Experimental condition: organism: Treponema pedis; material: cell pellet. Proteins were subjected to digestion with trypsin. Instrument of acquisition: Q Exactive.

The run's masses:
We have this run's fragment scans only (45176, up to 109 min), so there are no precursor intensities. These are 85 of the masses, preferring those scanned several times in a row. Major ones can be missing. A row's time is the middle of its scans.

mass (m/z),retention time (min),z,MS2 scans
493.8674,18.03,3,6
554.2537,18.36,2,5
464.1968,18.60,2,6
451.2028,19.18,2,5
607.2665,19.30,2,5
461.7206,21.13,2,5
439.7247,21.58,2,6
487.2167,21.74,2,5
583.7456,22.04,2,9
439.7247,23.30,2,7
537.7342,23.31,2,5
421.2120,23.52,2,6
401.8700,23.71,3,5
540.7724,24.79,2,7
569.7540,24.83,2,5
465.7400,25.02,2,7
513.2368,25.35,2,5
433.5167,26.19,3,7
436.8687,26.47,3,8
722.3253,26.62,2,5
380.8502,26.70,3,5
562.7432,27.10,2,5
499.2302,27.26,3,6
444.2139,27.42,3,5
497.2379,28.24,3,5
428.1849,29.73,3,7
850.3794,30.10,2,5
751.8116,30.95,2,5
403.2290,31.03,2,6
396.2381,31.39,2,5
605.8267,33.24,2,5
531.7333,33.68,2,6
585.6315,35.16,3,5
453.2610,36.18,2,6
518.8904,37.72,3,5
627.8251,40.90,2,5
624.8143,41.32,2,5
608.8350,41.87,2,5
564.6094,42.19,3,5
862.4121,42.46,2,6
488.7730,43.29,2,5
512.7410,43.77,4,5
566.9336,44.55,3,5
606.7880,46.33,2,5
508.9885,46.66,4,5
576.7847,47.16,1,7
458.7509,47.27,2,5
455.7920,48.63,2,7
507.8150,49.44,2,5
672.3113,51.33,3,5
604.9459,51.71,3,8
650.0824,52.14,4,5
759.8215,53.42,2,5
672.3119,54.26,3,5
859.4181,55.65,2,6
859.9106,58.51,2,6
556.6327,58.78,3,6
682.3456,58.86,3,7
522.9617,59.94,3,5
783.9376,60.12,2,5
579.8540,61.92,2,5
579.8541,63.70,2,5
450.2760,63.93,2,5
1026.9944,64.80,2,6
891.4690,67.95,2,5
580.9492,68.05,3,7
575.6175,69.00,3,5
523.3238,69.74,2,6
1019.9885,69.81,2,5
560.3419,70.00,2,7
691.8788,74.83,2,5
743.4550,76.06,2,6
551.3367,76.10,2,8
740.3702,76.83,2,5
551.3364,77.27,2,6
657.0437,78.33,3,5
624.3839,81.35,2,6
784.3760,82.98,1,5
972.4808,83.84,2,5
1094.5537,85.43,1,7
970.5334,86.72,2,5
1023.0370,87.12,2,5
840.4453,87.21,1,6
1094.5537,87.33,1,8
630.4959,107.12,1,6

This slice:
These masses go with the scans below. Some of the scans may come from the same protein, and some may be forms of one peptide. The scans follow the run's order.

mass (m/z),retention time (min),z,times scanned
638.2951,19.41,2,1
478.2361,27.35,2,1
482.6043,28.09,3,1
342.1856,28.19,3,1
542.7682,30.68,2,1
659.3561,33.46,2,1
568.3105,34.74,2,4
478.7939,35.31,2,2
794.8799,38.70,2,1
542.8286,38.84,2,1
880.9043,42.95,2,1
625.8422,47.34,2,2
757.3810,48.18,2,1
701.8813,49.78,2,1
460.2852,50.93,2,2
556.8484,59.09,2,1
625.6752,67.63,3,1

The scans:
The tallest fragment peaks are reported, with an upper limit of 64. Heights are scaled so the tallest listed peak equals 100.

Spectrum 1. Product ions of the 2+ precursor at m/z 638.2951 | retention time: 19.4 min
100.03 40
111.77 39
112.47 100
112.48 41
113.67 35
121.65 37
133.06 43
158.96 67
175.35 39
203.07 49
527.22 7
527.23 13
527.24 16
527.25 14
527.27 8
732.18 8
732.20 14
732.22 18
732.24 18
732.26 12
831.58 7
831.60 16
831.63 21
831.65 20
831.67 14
Putative peptide: no reliable match

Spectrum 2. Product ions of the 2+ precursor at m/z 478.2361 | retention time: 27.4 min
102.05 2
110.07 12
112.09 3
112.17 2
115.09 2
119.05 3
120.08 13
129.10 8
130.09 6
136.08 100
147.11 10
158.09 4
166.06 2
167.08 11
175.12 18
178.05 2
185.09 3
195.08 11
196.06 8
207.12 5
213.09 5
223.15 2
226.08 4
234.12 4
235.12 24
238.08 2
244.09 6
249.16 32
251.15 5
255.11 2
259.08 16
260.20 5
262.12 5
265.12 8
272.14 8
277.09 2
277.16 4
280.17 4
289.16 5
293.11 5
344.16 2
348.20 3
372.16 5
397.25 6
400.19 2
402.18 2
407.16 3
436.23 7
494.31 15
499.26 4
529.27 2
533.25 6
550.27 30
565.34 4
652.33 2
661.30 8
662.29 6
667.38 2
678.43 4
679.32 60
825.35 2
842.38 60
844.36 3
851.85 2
Putative peptide: IYENFNR, high, 99%
Source protein: Soluble ligand binding domain-containingprotein (TPE_1069, S5ZTV9, Treponema pedis)
Peak identities: 102.05 [immonium E], 112.09 [immonium R-NH3], 120.08 [immonium F], 136.08 [immonium Y], 158.09 [y1-NH3], 175.12 [y1], 226.08 [internal-EN-H2O], 234.12 [internal-NF-CO], 244.09 [internal-EN], 249.16 [a2], 262.12 [internal-NF], 265.12 [internal-YE-CO], 272.14 [y2-NH3], 277.16 [b2], 289.16 [y2], 293.11 [internal-YE], 407.16 [internal-YEN], 436.23 [y3], 533.25 [y4-NH3], 550.27 [y4], 661.30 [y5-H2O], 662.29 [y5-NH3], 679.32 [y5], 825.35 [y6-NH3], 842.38 [y6]
Probably co-isolated: EM(+15.99)LAPHLK, 2+, precursor 477.76. Ions: 147.11 [y1], 260.20 [y2], 277.09 [b2], 397.25 [y3], 494.31 [y4], 565.34 [y5], 678.43 [y6]

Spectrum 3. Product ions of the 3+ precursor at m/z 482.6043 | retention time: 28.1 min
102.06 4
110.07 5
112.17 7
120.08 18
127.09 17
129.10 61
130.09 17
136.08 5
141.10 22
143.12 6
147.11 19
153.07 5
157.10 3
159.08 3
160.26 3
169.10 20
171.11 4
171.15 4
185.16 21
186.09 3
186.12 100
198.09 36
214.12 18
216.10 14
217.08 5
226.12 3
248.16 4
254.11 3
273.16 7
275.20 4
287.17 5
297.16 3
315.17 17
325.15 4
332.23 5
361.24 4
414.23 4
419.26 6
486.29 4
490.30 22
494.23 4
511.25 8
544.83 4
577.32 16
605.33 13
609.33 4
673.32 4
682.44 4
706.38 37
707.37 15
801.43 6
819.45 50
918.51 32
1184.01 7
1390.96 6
Putative peptide: NVGSAVVITDASGKK, high, 99%
Source protein: Soluble ligand binding domain-containingprotein (TPE_1069, S5ZTV9, Treponema pedis)
Peak identities: 129.10 [y1-H2O], 130.09 [y1-NH3], 143.12 [internal-AV-CO], 147.11 [y1], 157.10 [internal-VG], 159.08 [internal-SA], 171.11 [internal-AV], 186.12 [a2], 198.09 [internal-GSA-H2O], 214.12 [b2], 216.10 [internal-GSA], 217.08 [internal-TD], 254.11 [b3-NH3], 273.16 [internal-SGK], 275.20 [y2], 315.17 [internal-VGSA], 332.23 [y3], 419.26 [y4], 490.30 [y5], 511.25 [b6-NH3], 544.83 [y11²⁺], 605.33 [y6], 609.33 [b7-H2O], 706.38 [y7], 801.43 [y8-H2O], 819.45 [y8], 918.51 [y9]

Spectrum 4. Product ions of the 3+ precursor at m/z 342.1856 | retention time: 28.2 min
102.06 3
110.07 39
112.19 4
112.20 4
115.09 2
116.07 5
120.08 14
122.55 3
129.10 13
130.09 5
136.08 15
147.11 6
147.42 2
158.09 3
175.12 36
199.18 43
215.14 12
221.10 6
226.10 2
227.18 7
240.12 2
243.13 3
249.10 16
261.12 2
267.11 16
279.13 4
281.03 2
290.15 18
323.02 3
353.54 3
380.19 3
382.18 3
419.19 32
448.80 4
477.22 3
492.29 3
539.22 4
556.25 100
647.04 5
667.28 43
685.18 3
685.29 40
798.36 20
Putative peptide: ILLEHEDR, high, 99%
Source protein: Soluble ligand binding domain-containingprotein (TPE_1069, S5ZTV9, Treponema pedis)
Peak identities: 102.06 [immonium E], 110.07 [immonium H], 158.09 [y1-NH3], 175.12 [y1], 199.18 [a2], 215.14 [internal-LE-CO], 227.18 [b2], 243.13 [internal-LE], 249.10 [internal-EH-H2O], 267.11 [internal-EH], 290.15 [y2], 380.19 [internal-LEH], 419.19 [y3], 539.22 [y4-NH3], 556.25 [y4], 667.28 [y5-H2O], 685.29 [y5]

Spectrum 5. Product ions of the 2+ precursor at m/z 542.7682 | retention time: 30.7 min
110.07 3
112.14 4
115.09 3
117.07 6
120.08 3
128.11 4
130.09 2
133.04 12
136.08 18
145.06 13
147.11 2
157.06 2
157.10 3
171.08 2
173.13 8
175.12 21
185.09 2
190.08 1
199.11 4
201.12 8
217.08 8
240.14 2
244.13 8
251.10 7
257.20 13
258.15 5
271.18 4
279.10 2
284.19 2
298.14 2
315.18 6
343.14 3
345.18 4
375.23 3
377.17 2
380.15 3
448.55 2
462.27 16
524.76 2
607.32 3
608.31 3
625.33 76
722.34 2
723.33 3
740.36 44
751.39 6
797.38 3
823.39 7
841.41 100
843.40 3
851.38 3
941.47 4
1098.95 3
Putative peptide: SGVTDYSSIR, high, 99%
Source protein: Soluble ligand binding domain-containingprotein (TPE_1069, S5ZTV9, Treponema pedis)
Peak identities: 117.07 [a2], 136.08 [immonium Y], 145.06 [b2], 157.10 [internal-GV], 173.13 [internal-VT-CO], 175.12 [y1], 201.12 [internal-VT], 217.08 [internal-TD], 240.14 [internal-GVT-H2O], 244.13 [b3], 251.10 [internal-YS], 258.15 [internal-GVT], 271.18 [y2-NH3], 279.10 [internal-DY], 345.18 [b4], 375.23 [y3], 380.15 [internal-TDY], 462.27 [y4], 607.32 [y5-H2O], 608.31 [y5-NH3], 625.33 [y5], 722.34 [y6-H2O], 723.33 [y6-NH3], 740.36 [y6], 823.39 [y7-H2O], 841.41 [y7]

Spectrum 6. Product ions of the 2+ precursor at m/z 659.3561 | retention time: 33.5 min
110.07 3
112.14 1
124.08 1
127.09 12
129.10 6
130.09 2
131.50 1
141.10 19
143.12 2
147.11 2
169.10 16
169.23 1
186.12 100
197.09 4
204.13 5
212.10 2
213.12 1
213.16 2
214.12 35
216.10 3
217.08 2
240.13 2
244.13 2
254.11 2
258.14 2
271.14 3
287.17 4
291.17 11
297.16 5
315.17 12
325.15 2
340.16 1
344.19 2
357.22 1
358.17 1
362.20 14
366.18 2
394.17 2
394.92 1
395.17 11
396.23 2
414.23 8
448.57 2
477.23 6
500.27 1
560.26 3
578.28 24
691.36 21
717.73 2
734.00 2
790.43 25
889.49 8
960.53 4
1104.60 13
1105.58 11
Against scan 3, the neutral mass is about 128.09 Da lighter. Shared peaks include that scan's b2 and y1. Shifted by that mass: scan 3's y3 to 204.13 (y2 here), y4 to 291.17 (y3 here), y5 to 362.20 (y4 here), y6 to 477.23 (y5 here), y7 to 578.28 (y6 here).
Putative peptide: NVGSAVVITDASGK, high, 99%
Source protein: Soluble ligand binding domain-containingprotein (TPE_1069, S5ZTV9, Treponema pedis)
Peak identities: 129.10 [y1-H2O], 130.09 [y1-NH3], 147.11 [y1], 186.12 [a2], 197.09 [b2-NH3], 204.13 [y2], 213.16 [internal-VI], 214.12 [b2], 216.10 [internal-GSA], 217.08 [internal-TD], 240.13 [internal-SAV-H2O], 244.13 [internal-VGS], 254.11 [b3-NH3], 258.14 [internal-SAV], 271.14 [b3], 291.17 [y3], 315.17 [internal-VGSA], 340.16 [b4-H2O], 344.19 [y4-H2O], 357.22 [internal-SAVV], 358.17 [b4], 362.20 [y4], 477.23 [y5], 560.26 [y6-H2O], 578.28 [y6], 691.36 [y7], 790.43 [y8], 889.49 [y9], 960.53 [y10], 1104.60 [y12]

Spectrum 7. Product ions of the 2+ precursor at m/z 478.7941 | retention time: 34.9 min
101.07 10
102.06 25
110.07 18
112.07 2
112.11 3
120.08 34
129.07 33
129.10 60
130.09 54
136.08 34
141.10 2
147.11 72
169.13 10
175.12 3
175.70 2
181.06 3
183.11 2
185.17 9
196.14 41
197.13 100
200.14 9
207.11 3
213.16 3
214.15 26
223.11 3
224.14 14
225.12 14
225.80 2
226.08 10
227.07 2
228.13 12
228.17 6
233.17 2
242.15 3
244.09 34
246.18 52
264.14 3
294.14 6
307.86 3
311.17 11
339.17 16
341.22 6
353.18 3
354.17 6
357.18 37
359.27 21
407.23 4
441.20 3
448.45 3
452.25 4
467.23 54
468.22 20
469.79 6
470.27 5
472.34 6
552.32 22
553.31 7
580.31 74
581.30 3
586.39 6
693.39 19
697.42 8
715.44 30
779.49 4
Putative peptide: QIENIIVK, high, 99%
Source protein: Soluble ligand binding domain-containingprotein (TPE_1069, S5ZTV9, Treponema pedis)
Peak identities: 101.07 [a1], 102.06 [immonium E], 129.10 [y1-H2O], 130.09 [y1-NH3], 147.11 [y1], 185.17 [internal-IV-CO], 200.14 [internal-NI-CO], 213.16 [internal-IV], 214.15 [a2], 224.14 [b2-H2O], 225.12 [b2-NH3], 226.08 [internal-EN-H2O], 228.13 [internal-NI], 228.17 [y2-H2O], 242.15 [b2], 244.09 [internal-EN], 246.18 [y2], 339.17 [internal-IEN-H2O], 341.22 [internal-NII], 353.18 [b3-H2O], 354.17 [b3-NH3], 357.18 [internal-IEN], 359.27 [y3], 467.23 [b4-H2O], 468.22 [b4-NH3], 469.79 [prec-H2O²⁺], 472.34 [y4], 580.31 [b5-H2O], 581.30 [b5-NH3], 586.39 [y5], 693.39 [b6-H2O], 697.42 [y6-H2O], 715.44 [y6]

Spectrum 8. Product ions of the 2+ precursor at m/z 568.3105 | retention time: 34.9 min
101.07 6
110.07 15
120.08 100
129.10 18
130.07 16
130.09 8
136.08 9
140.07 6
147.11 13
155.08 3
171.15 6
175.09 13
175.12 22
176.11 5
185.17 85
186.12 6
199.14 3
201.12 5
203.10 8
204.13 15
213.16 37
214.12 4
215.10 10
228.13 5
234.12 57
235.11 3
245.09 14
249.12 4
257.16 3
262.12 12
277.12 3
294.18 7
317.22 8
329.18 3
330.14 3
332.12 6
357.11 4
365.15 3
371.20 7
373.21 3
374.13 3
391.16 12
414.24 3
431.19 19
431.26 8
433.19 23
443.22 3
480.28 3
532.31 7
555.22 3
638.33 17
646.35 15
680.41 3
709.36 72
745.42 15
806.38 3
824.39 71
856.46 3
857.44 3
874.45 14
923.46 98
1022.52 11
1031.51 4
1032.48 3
Putative peptide: IVVDASYNVR, high, 99%
Source protein: Soluble ligand binding domain-containingprotein (TPE_1069, S5ZTV9, Treponema pedis)
Peak identities: 136.08 [immonium Y], 171.15 [internal-VV-CO], 175.12 [y1], 185.17 [a2], 186.12 [internal-NV-CO], 199.14 [internal-VV], 213.16 [b2], 214.12 [internal-NV], 215.10 [internal-VD], 257.16 [y2-NH3], 365.15 [internal-SYN], 371.20 [y3-NH3], 480.28 [b5-H2O], 638.33 [y5], 709.36 [y6], 806.38 [y7-H2O], 824.39 [y7], 923.46 [y8], 1022.52 [y9]
Probably co-isolated: NFEVNTNLGK, 2+, precursor 568.29. Ions: 147.11 [y1], 204.13 [y2], 262.12 [b2], 317.22 [y3], 391.16 [b3], 431.26 [y4], 532.31 [y5], 745.42 [y7]

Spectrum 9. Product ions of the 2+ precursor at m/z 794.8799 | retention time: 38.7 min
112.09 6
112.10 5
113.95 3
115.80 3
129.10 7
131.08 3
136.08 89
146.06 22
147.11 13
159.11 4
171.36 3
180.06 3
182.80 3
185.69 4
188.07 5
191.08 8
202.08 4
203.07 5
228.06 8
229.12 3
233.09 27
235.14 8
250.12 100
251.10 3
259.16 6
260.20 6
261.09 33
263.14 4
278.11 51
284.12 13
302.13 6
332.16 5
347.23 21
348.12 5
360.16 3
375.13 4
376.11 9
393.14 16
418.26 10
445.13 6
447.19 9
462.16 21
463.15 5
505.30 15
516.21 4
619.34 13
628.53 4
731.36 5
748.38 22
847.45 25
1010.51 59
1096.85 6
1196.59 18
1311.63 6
Putative peptide: NYDSVYVENSASLK, high, 99%
Source protein: Soluble ligand binding domain-containingprotein (TPE_1069, S5ZTV9, Treponema pedis)
Peak identities: 129.10 [y1-H2O], 136.08 [immonium Y], 147.11 [y1], 202.08 [internal-NS], 203.07 [internal-DS], 229.12 [internal-VE], 235.14 [internal-VY-CO], 250.12 [a2], 260.20 [y2], 261.09 [b2-NH3], 263.14 [internal-VY], 278.11 [b2], 284.12 [internal-DSV-H2O], 302.13 [internal-DSV], 347.23 [y3], 375.13 [b3-H2O], 376.11 [b3-NH3], 393.14 [b3], 418.26 [y4], 462.16 [b4-H2O], 463.15 [b4-NH3], 505.30 [y5], 619.34 [y6], 731.36 [y7-NH3], 748.38 [y7], 847.45 [y8], 1010.51 [y9], 1196.59 [y11], 1311.63 [y12]

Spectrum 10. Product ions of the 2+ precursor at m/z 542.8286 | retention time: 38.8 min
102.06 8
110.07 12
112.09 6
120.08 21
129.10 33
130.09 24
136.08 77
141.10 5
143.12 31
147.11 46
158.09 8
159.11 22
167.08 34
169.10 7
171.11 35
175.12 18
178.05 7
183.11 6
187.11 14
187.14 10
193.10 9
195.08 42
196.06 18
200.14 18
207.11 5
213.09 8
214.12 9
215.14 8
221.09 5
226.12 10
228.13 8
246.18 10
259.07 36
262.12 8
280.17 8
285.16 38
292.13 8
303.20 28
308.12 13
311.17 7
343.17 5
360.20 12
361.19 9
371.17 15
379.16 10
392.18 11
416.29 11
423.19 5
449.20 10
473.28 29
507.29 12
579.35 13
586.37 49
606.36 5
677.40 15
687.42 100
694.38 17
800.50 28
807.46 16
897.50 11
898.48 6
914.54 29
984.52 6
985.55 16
Putative peptide: VANLTIINAR, high, 99%
Source protein: Soluble ligand binding domain-containingprotein (TPE_1069, S5ZTV9, Treponema pedis)
Peak identities: 112.09 [immonium R-NH3], 143.12 [a2], 158.09 [y1-NH3], 171.11 [b2], 175.12 [y1], 285.16 [b3], 343.17 [y3-NH3], 360.20 [y3], 473.28 [y4], 586.37 [y5], 687.42 [y6], 800.50 [y7], 914.54 [y8]
Probably co-isolated: EM(+15.99)LDYIGVK, 2+, precursor 542.27. Ions: 147.11 [y1], 246.18 [y2], 303.20 [y3], 416.29 [y4], 579.35 [y5], 694.38 [y6], 807.46 [y7]

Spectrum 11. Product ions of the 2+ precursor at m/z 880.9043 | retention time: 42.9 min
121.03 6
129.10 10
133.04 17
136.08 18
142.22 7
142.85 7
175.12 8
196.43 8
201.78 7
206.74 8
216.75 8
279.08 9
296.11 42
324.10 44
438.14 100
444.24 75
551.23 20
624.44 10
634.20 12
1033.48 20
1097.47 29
Putative peptide: C(+57.02)YNLIAGYNTM(+15.99)PAEK, fairly high, 90%
Source protein: DUF3784 domain-containing protein (TPE_0920, S6A3B6, Treponema pedis)
Peak identities: 129.10 [y1-H2O], 133.04 [a1], 136.08 [immonium Y], 296.11 [a2], 324.10 [b2], 438.14 [b3], 444.24 [y4], 551.23 [b4]

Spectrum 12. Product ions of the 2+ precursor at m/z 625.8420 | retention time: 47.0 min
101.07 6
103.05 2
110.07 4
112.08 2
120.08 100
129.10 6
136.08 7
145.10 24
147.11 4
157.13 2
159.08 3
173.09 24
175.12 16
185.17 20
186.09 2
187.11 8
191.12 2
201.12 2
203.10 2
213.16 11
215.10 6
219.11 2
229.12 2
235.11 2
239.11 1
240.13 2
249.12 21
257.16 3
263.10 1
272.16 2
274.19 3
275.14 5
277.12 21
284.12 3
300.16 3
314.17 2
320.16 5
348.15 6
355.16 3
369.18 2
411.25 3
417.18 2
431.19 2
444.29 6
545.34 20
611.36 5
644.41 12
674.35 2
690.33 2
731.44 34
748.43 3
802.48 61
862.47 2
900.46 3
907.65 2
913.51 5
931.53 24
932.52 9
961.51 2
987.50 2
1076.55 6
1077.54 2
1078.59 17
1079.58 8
Putative peptide: TAFEASVTGLVR, high, 99%
Source protein: Soluble ligand binding domain-containingprotein (TPE_1069, S5ZTV9, Treponema pedis)
Peak identities: 120.08 [immonium F], 145.10 [a2], 159.08 [internal-AS], 173.09 [b2], 175.12 [y1], 185.17 [internal-LV-CO], 187.11 [internal-SV], 191.12 [internal-AF-CO], 201.12 [internal-VT], 213.16 [internal-LV], 219.11 [internal-AF], 249.12 [internal-FE-CO], 257.16 [y2-NH3], 272.16 [internal-TGL], 274.19 [y2], 277.12 [internal-FE], 320.16 [b3], 348.15 [internal-AFE], 431.19 [b4-H2O], 444.29 [y4], 545.34 [y5], 644.41 [y6], 731.44 [y7], 802.48 [y8], 913.51 [y9-H2O], 931.53 [y9], 1076.55 [b11], 1078.59 [y10]

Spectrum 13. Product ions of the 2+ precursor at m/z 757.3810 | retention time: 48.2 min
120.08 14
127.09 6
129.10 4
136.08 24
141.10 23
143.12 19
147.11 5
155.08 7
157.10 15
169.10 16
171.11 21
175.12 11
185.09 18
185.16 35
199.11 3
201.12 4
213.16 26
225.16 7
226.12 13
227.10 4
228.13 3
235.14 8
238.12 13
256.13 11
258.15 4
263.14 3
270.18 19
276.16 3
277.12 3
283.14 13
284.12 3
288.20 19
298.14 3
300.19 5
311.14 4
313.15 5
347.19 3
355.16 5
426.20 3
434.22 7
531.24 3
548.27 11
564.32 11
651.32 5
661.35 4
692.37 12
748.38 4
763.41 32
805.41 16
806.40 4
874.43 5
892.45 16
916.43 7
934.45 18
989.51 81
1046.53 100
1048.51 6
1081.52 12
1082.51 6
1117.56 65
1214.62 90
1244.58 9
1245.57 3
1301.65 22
Putative peptide: GLVYFEGSLNSAEK, high, 99%
Source protein: Soluble ligand binding domain-containingprotein (TPE_1069, S5ZTV9, Treponema pedis)
Peak identities: 120.08 [immonium F], 129.10 [y1-H2O], 136.08 [immonium Y], 143.12 [a2], 147.11 [y1], 171.11 [b2], 258.15 [y2-H2O], 270.18 [b3], 276.16 [y2], 347.19 [y3], 434.22 [y4], 531.24 [y5-NH3], 548.27 [y5], 661.35 [y6], 748.38 [y7], 805.41 [y8], 916.43 [y9-H2O], 934.45 [y9], 1081.52 [y10], 1244.58 [y11]

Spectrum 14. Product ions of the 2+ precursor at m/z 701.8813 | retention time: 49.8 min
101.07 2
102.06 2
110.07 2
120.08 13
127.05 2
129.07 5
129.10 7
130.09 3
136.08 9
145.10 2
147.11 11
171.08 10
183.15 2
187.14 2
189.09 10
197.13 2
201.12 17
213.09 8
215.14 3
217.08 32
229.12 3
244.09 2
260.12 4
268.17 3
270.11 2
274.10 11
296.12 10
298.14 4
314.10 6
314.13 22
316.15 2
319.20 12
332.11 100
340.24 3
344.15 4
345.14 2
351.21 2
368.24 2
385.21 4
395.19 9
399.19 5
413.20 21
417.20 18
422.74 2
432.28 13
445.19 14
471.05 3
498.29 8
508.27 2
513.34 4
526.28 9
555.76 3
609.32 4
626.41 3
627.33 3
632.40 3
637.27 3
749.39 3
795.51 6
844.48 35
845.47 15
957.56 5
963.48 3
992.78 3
Putative peptide: TDDILPDTVITAK selected as M+1, high, 99%
Source protein: Soluble ligand binding domain-containingprotein (TPE_1069, S5ZTV9, Treponema pedis)
Peak identities: 129.10 [y1-H2O], 130.09 [y1-NH3], 147.11 [y1], 187.14 [internal-IT-CO], 189.09 [a2], 197.13 [internal-IT-H2O], 201.12 [y2-NH3], 213.09 [internal-PD], 215.14 [internal-IT], 217.08 [b2], 229.12 [internal-DI], 296.12 [internal-PDT-H2O], 298.14 [internal-DTV-H2O], 314.10 [b3-H2O], 314.13 [internal-PDT], 316.15 [internal-DTV], 319.20 [y3], 332.11 [b3], 344.15 [internal-DDI], 413.20 [internal-PDTV], 417.20 [a4], 422.74 [y8²⁺], 432.28 [y4], 445.19 [b4], 513.34 [y5-H2O], 632.40 [y6], 844.48 [y8], 957.56 [y9]

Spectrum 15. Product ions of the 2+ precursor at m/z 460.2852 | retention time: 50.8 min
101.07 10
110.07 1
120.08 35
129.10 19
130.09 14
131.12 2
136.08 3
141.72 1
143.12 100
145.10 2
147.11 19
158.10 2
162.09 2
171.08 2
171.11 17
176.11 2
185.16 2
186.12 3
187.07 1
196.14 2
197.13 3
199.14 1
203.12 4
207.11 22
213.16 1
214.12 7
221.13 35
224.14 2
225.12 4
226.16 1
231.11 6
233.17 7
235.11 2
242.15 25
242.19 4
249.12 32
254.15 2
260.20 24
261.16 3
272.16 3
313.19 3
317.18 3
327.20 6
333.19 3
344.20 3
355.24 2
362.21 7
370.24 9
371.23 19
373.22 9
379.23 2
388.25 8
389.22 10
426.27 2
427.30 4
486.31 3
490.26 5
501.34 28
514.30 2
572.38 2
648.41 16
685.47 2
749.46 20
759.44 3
Putative peptide: GLTFLQLK, high, 99%
Source protein: Soluble ligand binding domain-containingprotein (TPE_1069, S5ZTV9, Treponema pedis)
Peak identities: 101.07 [immonium Q], 120.08 [immonium F], 129.10 [y1-H2O], 130.09 [y1-NH3], 143.12 [a2], 147.11 [y1], 171.11 [b2], 221.13 [internal-TF-CO], 231.11 [internal-TF-H2O], 233.17 [internal-FL-CO], 242.15 [internal-LQ], 242.19 [y2-H2O], 249.12 [internal-TF], 254.15 [b3-H2O], 260.20 [y2], 261.16 [internal-FL], 272.16 [b3], 344.20 [internal-LTF-H2O], 362.21 [internal-LTF], 370.24 [y3-H2O], 371.23 [y3-NH3], 388.25 [y3], 389.22 [internal-FLQ], 490.26 [internal-TFLQ], 501.34 [y4], 514.30 [b5-H2O], 648.41 [y5], 749.46 [y6]

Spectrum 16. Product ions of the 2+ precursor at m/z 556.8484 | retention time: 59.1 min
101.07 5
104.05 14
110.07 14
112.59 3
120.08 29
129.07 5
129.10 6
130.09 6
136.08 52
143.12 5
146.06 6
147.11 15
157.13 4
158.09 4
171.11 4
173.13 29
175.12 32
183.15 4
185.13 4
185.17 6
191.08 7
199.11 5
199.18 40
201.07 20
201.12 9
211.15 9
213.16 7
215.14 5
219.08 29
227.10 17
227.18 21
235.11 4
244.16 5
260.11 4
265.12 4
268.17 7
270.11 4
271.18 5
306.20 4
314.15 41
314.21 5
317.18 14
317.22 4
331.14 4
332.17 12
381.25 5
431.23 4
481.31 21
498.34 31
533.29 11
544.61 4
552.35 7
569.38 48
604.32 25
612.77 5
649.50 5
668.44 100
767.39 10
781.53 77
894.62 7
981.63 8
Putative peptide: MSIIVAPLLR, high, 99%
Source protein: Citrate lyase alpha chain (TPE_1047, S5ZZ87, Treponema pedis)
Peak identities: 104.05 [immonium M], 143.12 [internal-VA-CO], 158.09 [y1-NH3], 171.11 [internal-VA], 173.13 [internal-SI-CO], 175.12 [y1], 183.15 [internal-PL-CO], 185.17 [internal-IV-CO], 191.08 [a2], 199.18 [internal-II-CO], 201.07 [b2-H2O], 201.12 [internal-SI], 211.15 [internal-PL], 213.16 [internal-IV], 219.08 [b2], 227.18 [internal-II], 268.17 [internal-VAP], 271.18 [y2-NH3], 314.15 [b3-H2O], 314.21 [internal-SII], 332.17 [b3], 381.25 [internal-IVAP], 481.31 [y4-NH3], 498.34 [y4], 552.35 [y5-NH3], 569.38 [y5], 668.44 [y6], 781.53 [y7], 894.62 [y8]

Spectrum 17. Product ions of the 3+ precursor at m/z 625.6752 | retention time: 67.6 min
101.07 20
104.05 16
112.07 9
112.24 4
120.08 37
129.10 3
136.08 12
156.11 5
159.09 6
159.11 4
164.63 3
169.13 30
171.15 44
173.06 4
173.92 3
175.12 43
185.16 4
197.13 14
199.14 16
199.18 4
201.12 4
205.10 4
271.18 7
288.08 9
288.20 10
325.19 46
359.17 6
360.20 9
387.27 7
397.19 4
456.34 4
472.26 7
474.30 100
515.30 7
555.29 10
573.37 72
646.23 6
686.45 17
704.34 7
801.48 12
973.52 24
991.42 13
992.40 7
Putative peptide: VVPVQFTMGDDLVSVIR, high, 99%
Source protein: Soluble ligand binding domain-containingprotein (TPE_1069, S5ZTV9, Treponema pedis)
Peak identities: 101.07 [immonium Q], 104.05 [immonium M], 120.08 [immonium F], 169.13 [internal-VP-CO], 171.15 [a2], 173.06 [internal-GD], 175.12 [y1], 197.13 [internal-VP], 199.14 [b2], 271.18 [y2-NH3], 288.08 [internal-GDD], 288.20 [y2], 325.19 [internal-PVQ], 387.27 [y3], 472.26 [internal-PVQF], 474.30 [y4], 573.37 [y5], 686.45 [y6], 704.34 [internal-PVQFTM], 801.48 [y7], 973.52 [y9]

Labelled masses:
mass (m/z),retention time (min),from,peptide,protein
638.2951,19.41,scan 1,unlabelled,-
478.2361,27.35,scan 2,IYENFNR,Soluble ligand binding domain-containingprotein (S5ZTV9)
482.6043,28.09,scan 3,NVGSAVVITDASGKK,Soluble ligand binding domain-containingprotein (S5ZTV9)
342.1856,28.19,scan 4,ILLEHEDR,Soluble ligand binding domain-containingprotein (S5ZTV9)
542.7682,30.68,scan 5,SGVTDYSSIR,Soluble ligand binding domain-containingprotein (S5ZTV9)
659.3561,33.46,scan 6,NVGSAVVITDASGK,Soluble ligand binding domain-containingprotein (S5ZTV9)
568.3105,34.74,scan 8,IVVDASYNVR,Soluble ligand binding domain-containingprotein (S5ZTV9)
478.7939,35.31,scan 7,QIENIIVK,Soluble ligand binding domain-containingprotein (S5ZTV9)
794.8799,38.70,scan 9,NYDSVYVENSASLK,Soluble ligand binding domain-containingprotein (S5ZTV9)
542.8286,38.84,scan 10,VANLTIINAR,Soluble ligand binding domain-containingprotein (S5ZTV9)
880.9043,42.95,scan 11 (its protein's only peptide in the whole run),C(+57.02)YNLIAGYNTM(+15.99)PAEK,DUF3784 domain-containing protein (S6A3B6) (rests on one peptide)
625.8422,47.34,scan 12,TAFEASVTGLVR,Soluble ligand binding domain-containingprotein (S5ZTV9)
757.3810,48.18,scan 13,GLVYFEGSLNSAEK,Soluble ligand binding domain-containingprotein (S5ZTV9)
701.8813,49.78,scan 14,TDDILPDTVITAK selected as M+1,Soluble ligand binding domain-containingprotein (S5ZTV9)
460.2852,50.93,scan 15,GLTFLQLK,Soluble ligand binding domain-containingprotein (S5ZTV9)
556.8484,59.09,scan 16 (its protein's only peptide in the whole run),MSIIVAPLLR,Citrate lyase alpha chain (S5ZZ87) (rests on one peptide)
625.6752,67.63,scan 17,VVPVQFTMGDDLVSVIR,Soluble ligand binding domain-containingprotein (S5ZTV9)

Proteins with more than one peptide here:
- Scans 2, 3, 4, 5, 6, 7, 8, 9, 10, 12, 13, 14, 15 and 17: 14 peptides of Soluble ligand binding domain-containingprotein (TPE_1069, S5ZTV9, Treponema pedis). These scans cover residues 69-96, 98-105, 132-143, 150-159, 277-321, 345-351, 362-369, 414-428 and 432-444 of its 479 residues.